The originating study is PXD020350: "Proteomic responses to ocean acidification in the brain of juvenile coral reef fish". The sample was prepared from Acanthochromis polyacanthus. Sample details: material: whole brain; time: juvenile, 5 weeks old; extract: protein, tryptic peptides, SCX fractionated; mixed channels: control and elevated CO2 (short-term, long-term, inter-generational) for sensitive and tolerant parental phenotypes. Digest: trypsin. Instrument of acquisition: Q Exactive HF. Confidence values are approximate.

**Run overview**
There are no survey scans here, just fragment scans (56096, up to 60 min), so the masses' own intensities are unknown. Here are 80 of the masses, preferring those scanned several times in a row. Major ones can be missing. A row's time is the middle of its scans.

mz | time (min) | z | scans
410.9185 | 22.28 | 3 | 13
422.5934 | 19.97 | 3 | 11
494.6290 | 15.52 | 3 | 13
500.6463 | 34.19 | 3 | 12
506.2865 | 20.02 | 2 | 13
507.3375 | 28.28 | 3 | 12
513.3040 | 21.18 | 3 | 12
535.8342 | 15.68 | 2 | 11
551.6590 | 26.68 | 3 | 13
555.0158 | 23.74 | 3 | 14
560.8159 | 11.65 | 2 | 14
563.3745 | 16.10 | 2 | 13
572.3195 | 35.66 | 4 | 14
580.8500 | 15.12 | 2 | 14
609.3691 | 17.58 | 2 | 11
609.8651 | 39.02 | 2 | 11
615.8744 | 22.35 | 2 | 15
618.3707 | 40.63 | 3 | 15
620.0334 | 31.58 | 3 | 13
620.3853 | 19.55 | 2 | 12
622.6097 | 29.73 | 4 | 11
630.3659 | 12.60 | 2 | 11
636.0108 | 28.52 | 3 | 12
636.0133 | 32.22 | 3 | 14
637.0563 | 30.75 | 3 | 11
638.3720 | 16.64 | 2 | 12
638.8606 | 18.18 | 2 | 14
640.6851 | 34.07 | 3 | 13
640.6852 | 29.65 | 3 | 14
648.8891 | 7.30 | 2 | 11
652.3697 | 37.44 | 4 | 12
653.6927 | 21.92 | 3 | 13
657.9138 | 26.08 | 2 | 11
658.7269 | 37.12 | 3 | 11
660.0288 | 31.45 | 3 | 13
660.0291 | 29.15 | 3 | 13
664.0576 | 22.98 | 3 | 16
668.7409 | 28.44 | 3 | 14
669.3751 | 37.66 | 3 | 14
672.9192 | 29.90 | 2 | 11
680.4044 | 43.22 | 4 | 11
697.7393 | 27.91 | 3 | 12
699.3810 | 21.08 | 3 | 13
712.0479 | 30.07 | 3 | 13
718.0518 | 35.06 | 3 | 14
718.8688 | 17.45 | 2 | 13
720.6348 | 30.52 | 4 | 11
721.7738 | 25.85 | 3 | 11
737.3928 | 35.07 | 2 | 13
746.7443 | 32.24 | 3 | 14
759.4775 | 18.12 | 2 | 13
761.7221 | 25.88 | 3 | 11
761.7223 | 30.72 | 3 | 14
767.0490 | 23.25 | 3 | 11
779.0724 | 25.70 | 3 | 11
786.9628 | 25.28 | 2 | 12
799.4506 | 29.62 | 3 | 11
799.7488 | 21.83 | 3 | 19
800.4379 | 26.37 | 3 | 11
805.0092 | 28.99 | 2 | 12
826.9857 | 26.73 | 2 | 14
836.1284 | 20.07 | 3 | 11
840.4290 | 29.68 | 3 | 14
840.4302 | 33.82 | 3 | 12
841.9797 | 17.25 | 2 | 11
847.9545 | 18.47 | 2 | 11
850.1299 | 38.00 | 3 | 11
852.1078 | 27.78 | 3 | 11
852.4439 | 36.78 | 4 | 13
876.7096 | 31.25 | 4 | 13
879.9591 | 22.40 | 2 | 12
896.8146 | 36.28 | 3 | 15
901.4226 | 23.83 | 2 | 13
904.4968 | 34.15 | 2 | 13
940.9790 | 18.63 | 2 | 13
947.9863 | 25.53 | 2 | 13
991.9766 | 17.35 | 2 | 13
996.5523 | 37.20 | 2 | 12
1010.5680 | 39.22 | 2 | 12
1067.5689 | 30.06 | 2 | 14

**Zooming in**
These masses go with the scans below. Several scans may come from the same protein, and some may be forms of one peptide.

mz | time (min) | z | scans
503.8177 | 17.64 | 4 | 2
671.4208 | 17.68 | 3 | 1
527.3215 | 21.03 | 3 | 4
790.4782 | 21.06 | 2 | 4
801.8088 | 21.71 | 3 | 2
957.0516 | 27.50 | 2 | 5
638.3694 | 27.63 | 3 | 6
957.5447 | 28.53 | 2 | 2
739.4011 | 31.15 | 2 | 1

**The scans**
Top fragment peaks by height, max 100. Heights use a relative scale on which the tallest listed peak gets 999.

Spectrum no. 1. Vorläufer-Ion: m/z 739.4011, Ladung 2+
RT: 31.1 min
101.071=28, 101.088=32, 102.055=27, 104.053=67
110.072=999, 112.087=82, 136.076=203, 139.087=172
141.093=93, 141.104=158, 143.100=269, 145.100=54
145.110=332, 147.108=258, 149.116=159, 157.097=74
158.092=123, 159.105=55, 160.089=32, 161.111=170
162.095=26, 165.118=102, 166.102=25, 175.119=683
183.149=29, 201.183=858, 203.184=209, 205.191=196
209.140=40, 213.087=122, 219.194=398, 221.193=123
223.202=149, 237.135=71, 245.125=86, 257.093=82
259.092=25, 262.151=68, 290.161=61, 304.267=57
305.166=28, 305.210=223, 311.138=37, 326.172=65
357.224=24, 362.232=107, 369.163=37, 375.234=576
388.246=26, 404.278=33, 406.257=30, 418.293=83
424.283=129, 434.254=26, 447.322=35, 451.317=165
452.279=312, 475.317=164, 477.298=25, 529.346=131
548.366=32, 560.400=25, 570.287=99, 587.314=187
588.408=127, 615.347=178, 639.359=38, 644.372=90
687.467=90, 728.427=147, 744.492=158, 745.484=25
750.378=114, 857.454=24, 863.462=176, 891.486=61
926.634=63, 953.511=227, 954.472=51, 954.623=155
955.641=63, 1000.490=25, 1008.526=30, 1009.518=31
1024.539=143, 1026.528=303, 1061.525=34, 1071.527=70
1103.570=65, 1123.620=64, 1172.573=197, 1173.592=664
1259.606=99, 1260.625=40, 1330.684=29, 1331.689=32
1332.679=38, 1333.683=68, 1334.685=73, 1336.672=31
What it could be:
* [+304.2054]-FYLYPDISR - near certain
Fragment matches: 175.12 y1; 375.23 y3; 452.28 b1; 1026.53 y8; 305.21 cleaved tag; 136.08 Imm-Y; 587.31 y5; 615.35 b2; 863.46 y7; 728.43 b3; 424.28 a1; 158.09 y1-NH3; 750.38 y6; 570.29 y5-NH3; 245.13 y2-NH3; 112.09 Imm-R-NH3; 262.15 y2; 326.17 internal-PDI; 1103.57 b6; 891.49 b4; 357.22 y3-H2O
Likely interfering peptide: [+304.2054]-GLIVGPIHVAPPDDAVALR, 3+, precursor 738.77. Ions: 475.32 b2; 529.35 y5; 644.37 y6; 687.47 b4; 744.49 b5; 953.51 y9; 954.62 b7; 1024.54 y10

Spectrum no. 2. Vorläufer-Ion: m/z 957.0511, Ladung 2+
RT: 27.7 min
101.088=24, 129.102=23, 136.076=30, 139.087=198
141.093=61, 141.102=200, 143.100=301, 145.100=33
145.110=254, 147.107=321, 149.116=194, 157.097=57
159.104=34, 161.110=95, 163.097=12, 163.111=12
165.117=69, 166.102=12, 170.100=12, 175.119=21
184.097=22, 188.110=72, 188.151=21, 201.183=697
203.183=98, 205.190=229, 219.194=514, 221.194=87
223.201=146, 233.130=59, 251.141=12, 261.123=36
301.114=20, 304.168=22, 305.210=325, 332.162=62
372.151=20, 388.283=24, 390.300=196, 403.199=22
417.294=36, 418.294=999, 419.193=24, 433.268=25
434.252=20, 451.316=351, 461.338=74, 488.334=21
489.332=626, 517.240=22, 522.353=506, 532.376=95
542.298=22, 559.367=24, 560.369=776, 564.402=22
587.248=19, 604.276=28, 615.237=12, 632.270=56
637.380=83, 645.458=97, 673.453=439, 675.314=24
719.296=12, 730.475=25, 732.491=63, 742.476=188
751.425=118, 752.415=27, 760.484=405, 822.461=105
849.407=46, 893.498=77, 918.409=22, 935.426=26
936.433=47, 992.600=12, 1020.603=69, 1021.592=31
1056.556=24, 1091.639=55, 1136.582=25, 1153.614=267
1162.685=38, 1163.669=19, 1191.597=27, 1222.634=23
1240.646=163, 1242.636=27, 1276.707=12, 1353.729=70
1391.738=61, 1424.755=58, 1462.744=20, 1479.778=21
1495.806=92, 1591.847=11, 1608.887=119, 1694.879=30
What it could be:
* [+304.2054]-LAALSPYAANDAK[+304.2054] - near certain
Fragment matches: 418.29 b1; 560.37 b3; 489.33 b2; 522.35 y2; 673.45 b4; 760.48 b5; 451.32 y1; 305.21 cleaved tag; 1153.61 y8; 390.30 a1; 742.48 b5-H2O; 1240.65 y9; 751.43 y4; 822.46 y5; 645.46 a4; 532.38 a3; 1495.81 y12; 637.38 y3; 893.50 y6; 461.34 a2; 1353.73 y10; 1020.60 b7; 732.49 a5; 332.16 internal-PYA; 1391.74 b11; 233.13 internal-PY-CO; 1424.76 y11; 632.27 internal-PYAAND; 1091.64 b8; 1162.69 b9; 261.12 internal-PY; 136.08 Imm-Y; 1136.58 y8-NH3; 419.19 internal-SPYA; 1056.56 y7; 1222.63 y9-H2O; 517.24 internal-PYAAN; 403.20 internal-PYAA; 301.11 internal-AND; 372.15 internal-AAND; 992.60 a7; 1276.71 b10

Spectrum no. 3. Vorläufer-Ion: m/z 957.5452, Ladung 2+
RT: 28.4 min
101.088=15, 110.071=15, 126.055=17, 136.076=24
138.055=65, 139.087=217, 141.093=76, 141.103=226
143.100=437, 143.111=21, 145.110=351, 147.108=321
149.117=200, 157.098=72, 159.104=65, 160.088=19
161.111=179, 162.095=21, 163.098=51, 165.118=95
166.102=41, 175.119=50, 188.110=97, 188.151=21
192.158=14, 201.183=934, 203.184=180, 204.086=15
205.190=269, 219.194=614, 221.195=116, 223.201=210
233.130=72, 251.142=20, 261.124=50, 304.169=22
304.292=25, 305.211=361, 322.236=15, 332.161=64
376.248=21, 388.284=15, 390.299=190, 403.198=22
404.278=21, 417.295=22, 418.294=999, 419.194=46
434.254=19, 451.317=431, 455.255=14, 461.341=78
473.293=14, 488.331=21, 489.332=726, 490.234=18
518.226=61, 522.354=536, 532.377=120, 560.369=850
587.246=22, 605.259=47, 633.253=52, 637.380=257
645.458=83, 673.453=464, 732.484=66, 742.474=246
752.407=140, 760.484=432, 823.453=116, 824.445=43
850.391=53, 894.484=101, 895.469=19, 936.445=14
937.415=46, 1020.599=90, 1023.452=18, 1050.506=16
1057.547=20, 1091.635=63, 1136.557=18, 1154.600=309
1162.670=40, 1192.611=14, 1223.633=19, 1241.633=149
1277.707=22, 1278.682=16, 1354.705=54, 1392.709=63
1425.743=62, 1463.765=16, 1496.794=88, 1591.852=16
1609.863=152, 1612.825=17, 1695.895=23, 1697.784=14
Compared with scan 2, this peptide measures about 0.99 Da heavier. Shared peaks include scan 2's b4, b5, b7, b8, b9, y1, y2 and y3. Shifted by that mass: scan 2's b10 to 1277.71, b11 to 1392.71, y4 to 752.41, y5 to 823.45, y6 to 894.48.
What it could be:
* [+304.2054]-LAALSPYAAN[+0.9840]DAK[+304.2054] - near certain
Fragment matches: 418.29 b1; 560.37 b3; 489.33 b2; 522.35 y2; 673.45 b4; 760.48 b5; 451.32 y1; 305.21 cleaved tag; 1154.60 y8; 637.38 y3; 742.47 b5-H2O; 390.30 a1; 1241.63 y9; 752.41 y4; 532.38 a3; 823.45 y5; 894.48 y6; 1020.60 b7; 1496.79 y12; 645.46 a4; 461.34 a2; 332.16 internal-PYA; 1091.64 b8; 1392.71 b11; 1425.74 y11; 518.23 internal-PYAAN[+0.9840]; 1354.71 y10; 633.25 internal-PYAAN[+0.9840]D; 261.12 internal-PY; 419.19 internal-SPYA; 1162.67 b9; 136.08 Imm-Y; 403.20 internal-PYAA; 1277.71 b10; 1057.55 y7; 1223.63 y9-H2O; 1463.77 b12

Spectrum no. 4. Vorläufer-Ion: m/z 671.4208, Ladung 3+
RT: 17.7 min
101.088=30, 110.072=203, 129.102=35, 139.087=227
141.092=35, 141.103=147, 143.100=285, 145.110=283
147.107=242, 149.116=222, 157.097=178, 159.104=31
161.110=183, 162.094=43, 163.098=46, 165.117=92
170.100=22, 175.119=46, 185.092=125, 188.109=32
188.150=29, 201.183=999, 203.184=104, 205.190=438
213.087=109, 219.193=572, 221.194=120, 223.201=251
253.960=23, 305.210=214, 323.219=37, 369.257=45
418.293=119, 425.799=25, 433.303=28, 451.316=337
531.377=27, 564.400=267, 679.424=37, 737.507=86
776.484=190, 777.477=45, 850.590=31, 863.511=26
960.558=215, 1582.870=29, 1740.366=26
What it could be:
* [+304.2054]-K[+304.2054]LTTPSPDLK[+304.2054] - near certain
Fragment matches: 451.32 y1; 564.40 y2; 960.56 y6; 305.21 cleaved tag; 776.48 y4; 737.51 b1; 369.26 b1++; 679.42 y3; 850.59 b2; 433.30 y1-H2O; 863.51 y5; 425.80 b2++

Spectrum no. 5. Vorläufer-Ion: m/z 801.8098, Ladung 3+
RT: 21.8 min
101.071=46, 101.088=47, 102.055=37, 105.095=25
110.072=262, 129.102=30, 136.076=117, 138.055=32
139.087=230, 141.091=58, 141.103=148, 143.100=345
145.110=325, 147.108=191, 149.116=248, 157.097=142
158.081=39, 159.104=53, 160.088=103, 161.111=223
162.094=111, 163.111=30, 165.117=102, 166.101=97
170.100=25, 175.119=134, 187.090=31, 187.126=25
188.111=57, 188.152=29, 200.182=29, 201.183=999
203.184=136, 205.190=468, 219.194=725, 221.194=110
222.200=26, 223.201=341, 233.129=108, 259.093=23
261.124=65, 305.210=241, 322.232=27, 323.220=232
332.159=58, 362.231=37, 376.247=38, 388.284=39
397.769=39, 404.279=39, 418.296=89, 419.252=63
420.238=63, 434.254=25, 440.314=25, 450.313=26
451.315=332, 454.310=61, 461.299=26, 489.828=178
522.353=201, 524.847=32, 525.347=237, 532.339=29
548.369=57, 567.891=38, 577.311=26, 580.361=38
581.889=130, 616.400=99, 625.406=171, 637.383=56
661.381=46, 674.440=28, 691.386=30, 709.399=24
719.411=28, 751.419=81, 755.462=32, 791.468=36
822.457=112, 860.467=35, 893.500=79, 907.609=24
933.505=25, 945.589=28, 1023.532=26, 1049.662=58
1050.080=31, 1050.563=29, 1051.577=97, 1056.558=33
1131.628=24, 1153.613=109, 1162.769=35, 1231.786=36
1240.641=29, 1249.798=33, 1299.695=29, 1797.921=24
What it could be:
* [+304.2054]-GK[+304.2054]LAALSPYAANDAK[+304.2054] with an M+1 precursor - near certain
Fragment matches: 451.32 y1; 305.21 cleaved tag; 525.35 b5++; 522.35 y2; 489.83 b4++; 625.41 b7++; 581.89 b6++; 136.08 Imm-Y; 822.46 y5; 1153.61 y8; 616.40 b7-H2O++; 751.42 y4; 893.50 y6; 454.31 b3++; 332.16 internal-PYA; 637.38 y3; 397.77 b2++; 362.23 b1; 1231.79 b7-H2O; 1162.77 b6; 1249.80 b7; 1056.56 y7; 755.46 b9++; 1240.64 y9; 577.31 y8++; 907.61 b3

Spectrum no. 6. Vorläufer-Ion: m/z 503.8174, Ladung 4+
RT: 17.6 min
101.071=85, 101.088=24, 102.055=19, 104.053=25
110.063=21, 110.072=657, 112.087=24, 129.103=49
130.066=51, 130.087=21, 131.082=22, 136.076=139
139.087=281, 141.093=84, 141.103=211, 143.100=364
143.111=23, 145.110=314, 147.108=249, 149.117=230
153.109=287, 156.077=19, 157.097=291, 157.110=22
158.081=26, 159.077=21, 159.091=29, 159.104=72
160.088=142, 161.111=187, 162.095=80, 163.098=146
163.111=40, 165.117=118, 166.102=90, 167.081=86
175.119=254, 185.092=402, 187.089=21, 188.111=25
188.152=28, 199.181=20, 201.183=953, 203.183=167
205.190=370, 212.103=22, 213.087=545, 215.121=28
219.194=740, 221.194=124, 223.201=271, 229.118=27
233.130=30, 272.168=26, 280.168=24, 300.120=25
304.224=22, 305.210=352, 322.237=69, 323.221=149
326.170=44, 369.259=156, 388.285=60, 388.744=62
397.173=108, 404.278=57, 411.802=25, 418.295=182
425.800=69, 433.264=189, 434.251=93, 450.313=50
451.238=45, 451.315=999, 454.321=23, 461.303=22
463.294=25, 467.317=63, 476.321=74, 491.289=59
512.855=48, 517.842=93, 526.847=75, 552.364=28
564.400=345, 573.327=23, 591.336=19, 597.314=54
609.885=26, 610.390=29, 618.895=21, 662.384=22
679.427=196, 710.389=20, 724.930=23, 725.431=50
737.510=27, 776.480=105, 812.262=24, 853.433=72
The same neutral mass as scan 4, in a different charge state and at about the same time. Shared peaks include scan 4's b1, b1++, b2++, y1, y2, y3 and y4.
What it could be:
* [+304.2054]-K[+304.2054]LTTPSPDLK[+304.2054] - near certain
Fragment matches: 451.32 y1; 305.21 cleaved tag; 564.40 y2; 679.43 y3; 369.26 b1++; 776.48 y4; 517.84 b4-H2O++; 526.85 b4++; 476.32 b3++; 425.80 b2++; 467.32 b3-H2O++; 388.74 y4++; 610.39 b6-H2O++ M+1; 737.51 b1; 609.89 b6-H2O++; 724.93 b8++; 618.90 b6++

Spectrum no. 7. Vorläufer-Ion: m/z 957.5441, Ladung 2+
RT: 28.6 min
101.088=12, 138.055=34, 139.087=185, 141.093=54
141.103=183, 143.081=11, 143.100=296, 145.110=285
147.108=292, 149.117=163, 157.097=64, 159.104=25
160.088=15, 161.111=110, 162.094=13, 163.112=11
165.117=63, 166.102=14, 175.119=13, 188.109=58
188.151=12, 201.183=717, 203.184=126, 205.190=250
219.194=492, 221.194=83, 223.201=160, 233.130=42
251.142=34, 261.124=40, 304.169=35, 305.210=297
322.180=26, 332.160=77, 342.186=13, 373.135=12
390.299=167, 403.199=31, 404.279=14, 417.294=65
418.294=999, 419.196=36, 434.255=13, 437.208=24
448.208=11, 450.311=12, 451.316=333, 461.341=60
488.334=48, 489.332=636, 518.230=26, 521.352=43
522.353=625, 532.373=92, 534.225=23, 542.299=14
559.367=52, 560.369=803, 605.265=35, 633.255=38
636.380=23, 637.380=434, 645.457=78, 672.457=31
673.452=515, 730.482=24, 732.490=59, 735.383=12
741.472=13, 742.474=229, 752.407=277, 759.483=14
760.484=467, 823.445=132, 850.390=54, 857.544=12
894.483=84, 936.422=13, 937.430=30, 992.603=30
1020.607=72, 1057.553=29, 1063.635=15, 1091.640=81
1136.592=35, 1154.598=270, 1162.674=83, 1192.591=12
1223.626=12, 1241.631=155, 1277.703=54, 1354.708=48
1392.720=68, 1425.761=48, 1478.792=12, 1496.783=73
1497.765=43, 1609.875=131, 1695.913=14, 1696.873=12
Same precursor as scan 3 and at about the same time. Recurring here: scan 3's y5, y6, y7, y8, y9, y10, y11 and y12.
What it could be:
* [+304.2054]-LAALSPYAAN[+0.9840]DAK[+304.2054] - near certain
Fragment matches: 418.29 b1; 560.37 b3; 489.33 b2; 522.35 y2; 673.45 b4; 760.48 b5; 637.38 y3; 451.32 y1; 305.21 cleaved tag; 752.41 y4; 1154.60 y8; 742.47 b5-H2O; 390.30 a1; 1241.63 y9; 823.45 y5; 532.37 a3; 894.48 y6; 1162.67 b9; 1091.64 b8; 645.46 a4; 332.16 internal-PYA; 1496.78 y12; 1020.61 b7; 1392.72 b11; 461.34 a2; 732.49 a5; 1277.70 b10; 1354.71 y10; 1425.76 y11; 261.12 internal-PY; 1136.59 y8-H2O; 403.20 internal-PYAA; 992.60 a7; 1057.55 y7; 1063.64 a8; 735.38 y4-NH3; 1478.79 y12-H2O; 1223.63 y9-H2O; 857.54 b6; 373.14 internal-AAN[+0.9840]D; 143.08 internal-AA

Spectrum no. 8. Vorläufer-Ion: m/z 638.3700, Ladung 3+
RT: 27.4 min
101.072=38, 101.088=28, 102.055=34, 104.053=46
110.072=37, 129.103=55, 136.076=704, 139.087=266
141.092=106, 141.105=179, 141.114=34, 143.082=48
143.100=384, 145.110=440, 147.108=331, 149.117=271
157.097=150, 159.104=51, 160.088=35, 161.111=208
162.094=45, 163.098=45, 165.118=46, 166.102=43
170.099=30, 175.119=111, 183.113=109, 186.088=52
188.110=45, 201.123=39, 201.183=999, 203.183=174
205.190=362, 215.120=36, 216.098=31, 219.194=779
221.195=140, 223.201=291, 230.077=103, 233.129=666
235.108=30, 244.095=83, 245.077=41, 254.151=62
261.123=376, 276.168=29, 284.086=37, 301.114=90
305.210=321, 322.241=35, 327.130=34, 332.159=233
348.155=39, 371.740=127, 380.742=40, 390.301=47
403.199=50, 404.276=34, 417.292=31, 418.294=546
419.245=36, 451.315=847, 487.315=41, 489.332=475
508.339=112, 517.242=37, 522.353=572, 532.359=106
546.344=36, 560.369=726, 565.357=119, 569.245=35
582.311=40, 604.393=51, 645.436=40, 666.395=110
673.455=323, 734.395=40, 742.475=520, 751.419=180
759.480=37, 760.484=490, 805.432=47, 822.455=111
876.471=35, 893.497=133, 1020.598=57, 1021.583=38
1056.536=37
Same neutral mass as scan 2, in a different charge state and at about the same time. Shared peaks include scan 2's b4, b5, b7, y1, y2, y4, y5 and y6.
What it could be:
* [+304.2054]-LAALSPYAANDAK[+304.2054] - near certain
Fragment matches: 451.32 y1; 560.37 b3; 136.08 Imm-Y; 522.35 y2; 418.29 b1; 742.48 b5-H2O; 760.48 b5; 489.33 b2; 673.46 b4; 305.21 cleaved tag; 332.16 internal-PYA; 751.42 y4; 893.50 y6; 822.46 y5; 301.11 internal-AND; 1020.60 b7; 403.20 internal-PYAA; 805.43 y5-NH3; 390.30 a1; 734.40 y4-NH3; 348.16 internal-SPY; 517.24 internal-PYAAN; 876.47 y6-NH3

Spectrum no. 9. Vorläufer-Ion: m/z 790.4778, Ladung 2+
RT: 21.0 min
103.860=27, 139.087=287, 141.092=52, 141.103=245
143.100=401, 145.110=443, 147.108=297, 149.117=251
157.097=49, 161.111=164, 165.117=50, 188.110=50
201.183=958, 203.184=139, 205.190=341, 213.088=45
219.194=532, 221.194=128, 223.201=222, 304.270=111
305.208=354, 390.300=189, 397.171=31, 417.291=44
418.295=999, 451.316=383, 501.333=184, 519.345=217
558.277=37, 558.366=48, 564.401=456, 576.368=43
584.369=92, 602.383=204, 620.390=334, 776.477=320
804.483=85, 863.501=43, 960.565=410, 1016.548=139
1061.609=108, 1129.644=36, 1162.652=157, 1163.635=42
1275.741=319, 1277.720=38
Relative to scan 6, this peptide measures about 432.30 Da lighter. The peaks in common include scan 6's y1, y2 and y4.
What it could be:
* [+304.2054]-LTTPSPDLK[+304.2054] - near certain
Fragment matches: 418.30 b1; 564.40 y2; 960.57 y6; 451.32 y1; 620.39 b3; 776.48 y4; 519.35 b2; 602.38 b3-H2O; 390.30 a1; 501.33 b2-H2O; 1162.65 y8; 1016.55 b7; 1061.61 y7; 804.48 b5; 213.09 internal-PD; 863.50 y5; 1129.64 b8; 397.17 internal-PSPD

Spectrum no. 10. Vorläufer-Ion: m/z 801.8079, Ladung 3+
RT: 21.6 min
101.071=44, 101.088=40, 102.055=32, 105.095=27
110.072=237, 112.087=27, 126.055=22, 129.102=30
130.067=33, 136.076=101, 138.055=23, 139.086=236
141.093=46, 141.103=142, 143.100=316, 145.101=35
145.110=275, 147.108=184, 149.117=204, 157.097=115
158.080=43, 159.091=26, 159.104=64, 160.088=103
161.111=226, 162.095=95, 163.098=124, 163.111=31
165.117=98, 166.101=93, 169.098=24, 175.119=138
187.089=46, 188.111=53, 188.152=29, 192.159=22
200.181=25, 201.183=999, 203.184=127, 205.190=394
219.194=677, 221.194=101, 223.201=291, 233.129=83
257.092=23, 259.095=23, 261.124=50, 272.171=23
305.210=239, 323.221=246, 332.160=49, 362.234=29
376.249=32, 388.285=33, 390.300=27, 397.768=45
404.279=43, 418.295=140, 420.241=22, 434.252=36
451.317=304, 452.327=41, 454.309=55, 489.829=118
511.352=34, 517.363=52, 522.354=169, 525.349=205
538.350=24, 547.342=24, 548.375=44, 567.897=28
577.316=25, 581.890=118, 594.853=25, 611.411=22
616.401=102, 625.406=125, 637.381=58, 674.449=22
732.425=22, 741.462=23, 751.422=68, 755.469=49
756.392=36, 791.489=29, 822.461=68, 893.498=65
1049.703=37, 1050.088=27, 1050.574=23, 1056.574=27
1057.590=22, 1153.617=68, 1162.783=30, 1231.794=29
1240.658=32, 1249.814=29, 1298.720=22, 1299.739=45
What it could be:
* [+304.2054]-GK[+304.2054]LAALSPYAANDAK[+304.2054] with an M+1 precursor - near certain
Fragment matches: 451.32 y1; 305.21 cleaved tag; 525.35 b5++; 522.35 y2; 625.41 b7++; 581.89 b6++; 489.83 b4++; 616.40 b7-H2O++; 136.08 Imm-Y; 822.46 y5; 1153.62 y8; 751.42 y4; 893.50 y6; 637.38 y3; 454.31 b3++; 755.47 b9++; 332.16 internal-PYA; 397.77 b2++; 1049.70 b5; 1240.66 y9; 1162.78 b6; 1249.81 b7; 1231.79 b7-H2O; 362.23 b1; 1056.57 y7; 577.32 y8++

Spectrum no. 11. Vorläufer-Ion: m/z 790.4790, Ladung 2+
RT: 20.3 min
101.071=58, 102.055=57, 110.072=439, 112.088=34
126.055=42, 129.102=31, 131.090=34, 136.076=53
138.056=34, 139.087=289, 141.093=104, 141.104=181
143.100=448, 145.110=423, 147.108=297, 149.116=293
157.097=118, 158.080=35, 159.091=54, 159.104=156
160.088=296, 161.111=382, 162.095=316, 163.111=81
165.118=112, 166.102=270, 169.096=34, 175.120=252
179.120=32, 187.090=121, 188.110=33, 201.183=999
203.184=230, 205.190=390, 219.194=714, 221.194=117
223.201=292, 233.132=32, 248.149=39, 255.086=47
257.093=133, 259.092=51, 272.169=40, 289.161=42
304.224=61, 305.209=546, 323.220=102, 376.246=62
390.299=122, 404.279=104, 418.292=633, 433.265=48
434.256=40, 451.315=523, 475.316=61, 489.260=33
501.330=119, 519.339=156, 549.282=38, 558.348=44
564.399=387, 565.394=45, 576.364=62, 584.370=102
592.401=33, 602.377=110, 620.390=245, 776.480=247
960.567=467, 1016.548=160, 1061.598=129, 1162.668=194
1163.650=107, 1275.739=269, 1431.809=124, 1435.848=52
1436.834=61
The same precursor as scan 9. Shared peaks include scan 9's b3, b7, y1, y2, y4, y6, y7 and y8.
What it could be:
* [+304.2054]-LTTPSPDLK[+304.2054] - near certain
Fragment matches: 418.29 b1; 305.21 cleaved tag; 451.32 y1; 960.57 y6; 564.40 y2; 776.48 y4; 620.39 b3; 1162.67 y8; 1016.55 b7; 519.34 b2; 1061.60 y7; 390.30 a1; 501.33 b2-H2O; 602.38 b3-H2O; 592.40 a3

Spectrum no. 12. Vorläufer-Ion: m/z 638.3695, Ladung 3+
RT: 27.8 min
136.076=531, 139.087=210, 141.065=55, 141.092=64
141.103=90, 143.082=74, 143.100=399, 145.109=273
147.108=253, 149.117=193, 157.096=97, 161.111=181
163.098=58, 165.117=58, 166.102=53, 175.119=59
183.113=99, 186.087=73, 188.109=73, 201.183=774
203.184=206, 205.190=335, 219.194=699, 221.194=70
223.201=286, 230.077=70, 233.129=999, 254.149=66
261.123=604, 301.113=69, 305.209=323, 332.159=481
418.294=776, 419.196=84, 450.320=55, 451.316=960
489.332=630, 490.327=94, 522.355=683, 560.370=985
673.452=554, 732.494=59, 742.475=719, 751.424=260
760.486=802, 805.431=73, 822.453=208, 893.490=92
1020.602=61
Same neutral mass as scan 2, in a different charge state and at about the same time. Shared peaks include scan 2's b4, b5, b7, y1, y2, y4, y5 and y6.
What it could be:
* [+304.2054]-LAALSPYAANDAK[+304.2054] - near certain
Fragment matches: 233.13 internal-PY-CO; 560.37 b3; 451.32 y1; 760.49 b5; 418.29 b1; 742.48 b5-H2O; 522.36 y2; 489.33 b2; 261.12 internal-PY; 673.45 b4; 136.08 Imm-Y; 332.16 internal-PYA; 305.21 cleaved tag; 751.42 y4; 822.45 y5; 893.49 y6; 143.08 internal-AA; 186.09 internal-AN; 805.43 y5-NH3; 230.08 internal-ND; 301.11 internal-AND; 1020.60 b7; 732.49 a5

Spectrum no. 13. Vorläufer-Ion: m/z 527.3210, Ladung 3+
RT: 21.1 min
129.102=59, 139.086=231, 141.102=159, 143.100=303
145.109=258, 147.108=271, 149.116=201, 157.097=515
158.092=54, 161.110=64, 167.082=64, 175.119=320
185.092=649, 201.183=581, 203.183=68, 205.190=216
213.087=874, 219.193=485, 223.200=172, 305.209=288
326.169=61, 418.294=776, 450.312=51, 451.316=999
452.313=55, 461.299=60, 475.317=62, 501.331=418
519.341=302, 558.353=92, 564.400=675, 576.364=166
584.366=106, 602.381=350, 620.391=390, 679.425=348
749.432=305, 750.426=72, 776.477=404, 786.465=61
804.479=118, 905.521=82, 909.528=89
Same neutral mass as scan 9, at another charge and at about the same time. Shared peaks include that scan's b1, b2, b3, b5, y1, y2 and y4.
What it could be:
* [+304.2054]-LTTPSPDLK[+304.2054] - near certain
Fragment matches: 451.32 y1; 213.09 internal-PD; 418.29 b1; 564.40 y2; 185.09 internal-PS; 157.10 internal-PS-CO; 501.33 b2-H2O; 776.48 y4; 620.39 b3; 602.38 b3-H2O; 679.43 y3; 519.34 b2; 305.21 cleaved tag; 804.48 b5; 167.08 internal-PS-H2O; 786.47 b5-H2O; 326.17 internal-PDL

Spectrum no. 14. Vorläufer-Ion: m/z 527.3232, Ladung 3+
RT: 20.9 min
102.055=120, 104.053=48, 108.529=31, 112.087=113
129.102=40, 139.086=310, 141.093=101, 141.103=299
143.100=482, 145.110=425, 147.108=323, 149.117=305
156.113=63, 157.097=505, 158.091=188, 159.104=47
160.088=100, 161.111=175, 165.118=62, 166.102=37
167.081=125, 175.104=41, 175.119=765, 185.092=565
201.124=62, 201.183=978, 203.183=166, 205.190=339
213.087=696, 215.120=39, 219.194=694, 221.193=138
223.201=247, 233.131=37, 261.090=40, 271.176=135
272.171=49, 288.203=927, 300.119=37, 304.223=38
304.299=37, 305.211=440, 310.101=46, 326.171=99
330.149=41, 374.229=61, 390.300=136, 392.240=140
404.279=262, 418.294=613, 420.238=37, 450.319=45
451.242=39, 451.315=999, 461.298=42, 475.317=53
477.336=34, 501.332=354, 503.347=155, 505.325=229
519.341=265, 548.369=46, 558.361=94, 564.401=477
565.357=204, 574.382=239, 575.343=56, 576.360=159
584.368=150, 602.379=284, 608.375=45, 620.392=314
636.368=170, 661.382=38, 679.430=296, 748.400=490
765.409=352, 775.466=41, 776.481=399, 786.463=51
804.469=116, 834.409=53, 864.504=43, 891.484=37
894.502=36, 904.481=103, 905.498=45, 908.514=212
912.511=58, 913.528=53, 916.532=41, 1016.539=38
Same neutral mass as scan 11, in a different charge state. The peaks in common include that scan's b1, b2, b3, b7, y1, y2 and y4.
What it could be:
* [+304.2054]-LTTPSPDLK[+304.2054] - near certain
Fragment matches: 451.32 y1; 418.29 b1; 564.40 y2; 305.21 cleaved tag; 776.48 y4; 501.33 b2-H2O; 620.39 b3; 679.43 y3; 602.38 b3-H2O; 519.34 b2; 390.30 a1; 804.47 b5; 326.17 internal-PDL; 786.46 b5-H2O; 1016.54 b7; 300.12 internal-SPD

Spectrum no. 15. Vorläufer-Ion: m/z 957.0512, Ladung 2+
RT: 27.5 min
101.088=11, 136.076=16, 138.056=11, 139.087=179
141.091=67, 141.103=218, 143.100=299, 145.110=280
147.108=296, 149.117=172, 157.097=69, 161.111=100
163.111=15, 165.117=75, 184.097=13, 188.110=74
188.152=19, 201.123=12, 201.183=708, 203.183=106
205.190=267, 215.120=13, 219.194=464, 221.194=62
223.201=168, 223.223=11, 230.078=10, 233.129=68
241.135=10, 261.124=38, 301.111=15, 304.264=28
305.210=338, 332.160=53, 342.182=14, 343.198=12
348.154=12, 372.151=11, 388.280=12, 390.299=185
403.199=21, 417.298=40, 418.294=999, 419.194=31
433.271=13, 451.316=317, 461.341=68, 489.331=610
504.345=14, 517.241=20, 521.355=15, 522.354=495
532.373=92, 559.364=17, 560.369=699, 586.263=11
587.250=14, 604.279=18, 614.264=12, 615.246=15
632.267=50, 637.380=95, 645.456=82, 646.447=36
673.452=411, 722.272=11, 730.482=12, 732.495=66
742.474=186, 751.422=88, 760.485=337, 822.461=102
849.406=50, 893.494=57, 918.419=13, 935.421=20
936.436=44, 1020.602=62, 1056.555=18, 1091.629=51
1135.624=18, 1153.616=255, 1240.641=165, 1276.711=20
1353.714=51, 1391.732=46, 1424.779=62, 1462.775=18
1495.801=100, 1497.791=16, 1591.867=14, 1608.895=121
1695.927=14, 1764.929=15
Same precursor as scan 2 and at about the same time. The peaks in common include scan 2's y5, y6, y7, y8, y9, y10, y11 and y12.
What it could be:
* [+304.2054]-LAALSPYAANDAK[+304.2054] - near certain
Fragment matches: 418.29 b1; 560.37 b3; 489.33 b2; 522.35 y2; 673.45 b4; 305.21 cleaved tag; 760.49 b5; 451.32 y1; 1153.62 y8; 742.47 b5-H2O; 390.30 a1; 1240.64 y9; 822.46 y5; 1495.80 y12; 637.38 y3; 532.37 a3; 751.42 y4; 645.46 a4; 461.34 a2; 233.13 internal-PY-CO; 1020.60 b7; 1424.78 y11; 893.49 y6; 332.16 internal-PYA; 1091.63 b8; 1353.71 y10; 632.27 internal-PYAAND; 1391.73 b11; 261.12 internal-PY; 517.24 internal-PYAAN; 1276.71 b10; 1056.56 y7; 1462.78 b12; 136.08 Imm-Y; 301.11 internal-AND; 504.35 y2-H2O; 343.20 internal-AALS; 201.12 internal-LS; 348.15 internal-SPY; 372.15 internal-AAND; 230.08 internal-ND

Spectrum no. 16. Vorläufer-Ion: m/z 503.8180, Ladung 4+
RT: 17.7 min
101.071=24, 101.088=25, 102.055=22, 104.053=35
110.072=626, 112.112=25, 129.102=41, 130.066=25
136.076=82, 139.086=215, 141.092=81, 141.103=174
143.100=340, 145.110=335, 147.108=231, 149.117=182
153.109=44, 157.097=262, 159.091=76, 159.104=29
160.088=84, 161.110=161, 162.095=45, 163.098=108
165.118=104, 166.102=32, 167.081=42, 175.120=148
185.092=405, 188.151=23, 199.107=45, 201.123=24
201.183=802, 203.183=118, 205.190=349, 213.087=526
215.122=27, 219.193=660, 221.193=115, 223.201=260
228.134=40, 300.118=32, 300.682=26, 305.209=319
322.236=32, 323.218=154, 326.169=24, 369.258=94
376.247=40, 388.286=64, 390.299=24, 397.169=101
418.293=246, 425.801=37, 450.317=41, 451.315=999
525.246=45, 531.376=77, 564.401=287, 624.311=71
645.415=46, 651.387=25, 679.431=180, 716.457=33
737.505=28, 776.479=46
Same neutral mass as scan 4, at another charge and at about the same time. Shared peaks include scan 4's b1, b1++, b2++, y1, y2, y3 and y4.
What it could be:
* [+304.2054]-K[+304.2054]LTTPSPDLK[+304.2054] - near certain
Fragment matches: 451.32 y1; 305.21 cleaved tag; 564.40 y2; 679.43 y3; 369.26 b1++; 776.48 y4; 425.80 b2++; 737.51 b1

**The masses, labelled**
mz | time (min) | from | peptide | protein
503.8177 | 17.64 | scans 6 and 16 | [+304.2054]-K[+304.2054]LTTPSPDLK[+304.2054] | Transporter (A0A3Q1ENA1)
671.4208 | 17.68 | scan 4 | [+304.2054]-K[+304.2054]LTTPSPDLK[+304.2054] | Transporter (A0A3Q1ENA1)
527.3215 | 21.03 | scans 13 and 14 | [+304.2054]-LTTPSPDLK[+304.2054] | Transporter (A0A3Q1ENA1)
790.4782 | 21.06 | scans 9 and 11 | [+304.2054]-LTTPSPDLK[+304.2054] | Transporter (A0A3Q1ENA1)
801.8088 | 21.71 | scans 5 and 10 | [+304.2054]-GK[+304.2054]LAALSPYAANDAK[+304.2054] with an M+1 precursor | Transporter (A0A3Q1ENA1)
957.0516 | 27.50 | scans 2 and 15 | [+304.2054]-LAALSPYAANDAK[+304.2054] | Transporter (A0A3Q1ENA1)
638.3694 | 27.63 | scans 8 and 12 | [+304.2054]-LAALSPYAANDAK[+304.2054] | Transporter (A0A3Q1ENA1)
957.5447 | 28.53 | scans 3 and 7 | [+304.2054]-LAALSPYAAN[+0.9840]DAK[+304.2054] | Transporter (A0A3Q1ENA1)
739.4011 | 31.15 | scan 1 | [+304.2054]-FYLYPDISR | Transporter (A0A3Q1ENA1)

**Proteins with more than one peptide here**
- Scans 1, 2, 3, 4, 5, 6, 7, 8, 9, 10, 11, 12, 13, 14, 15 and 16: 5 peptides of Transporter (A0A3Q1ENA1). These scans cover residues 266-274, 568-577 and 580-594 of its 611 residues.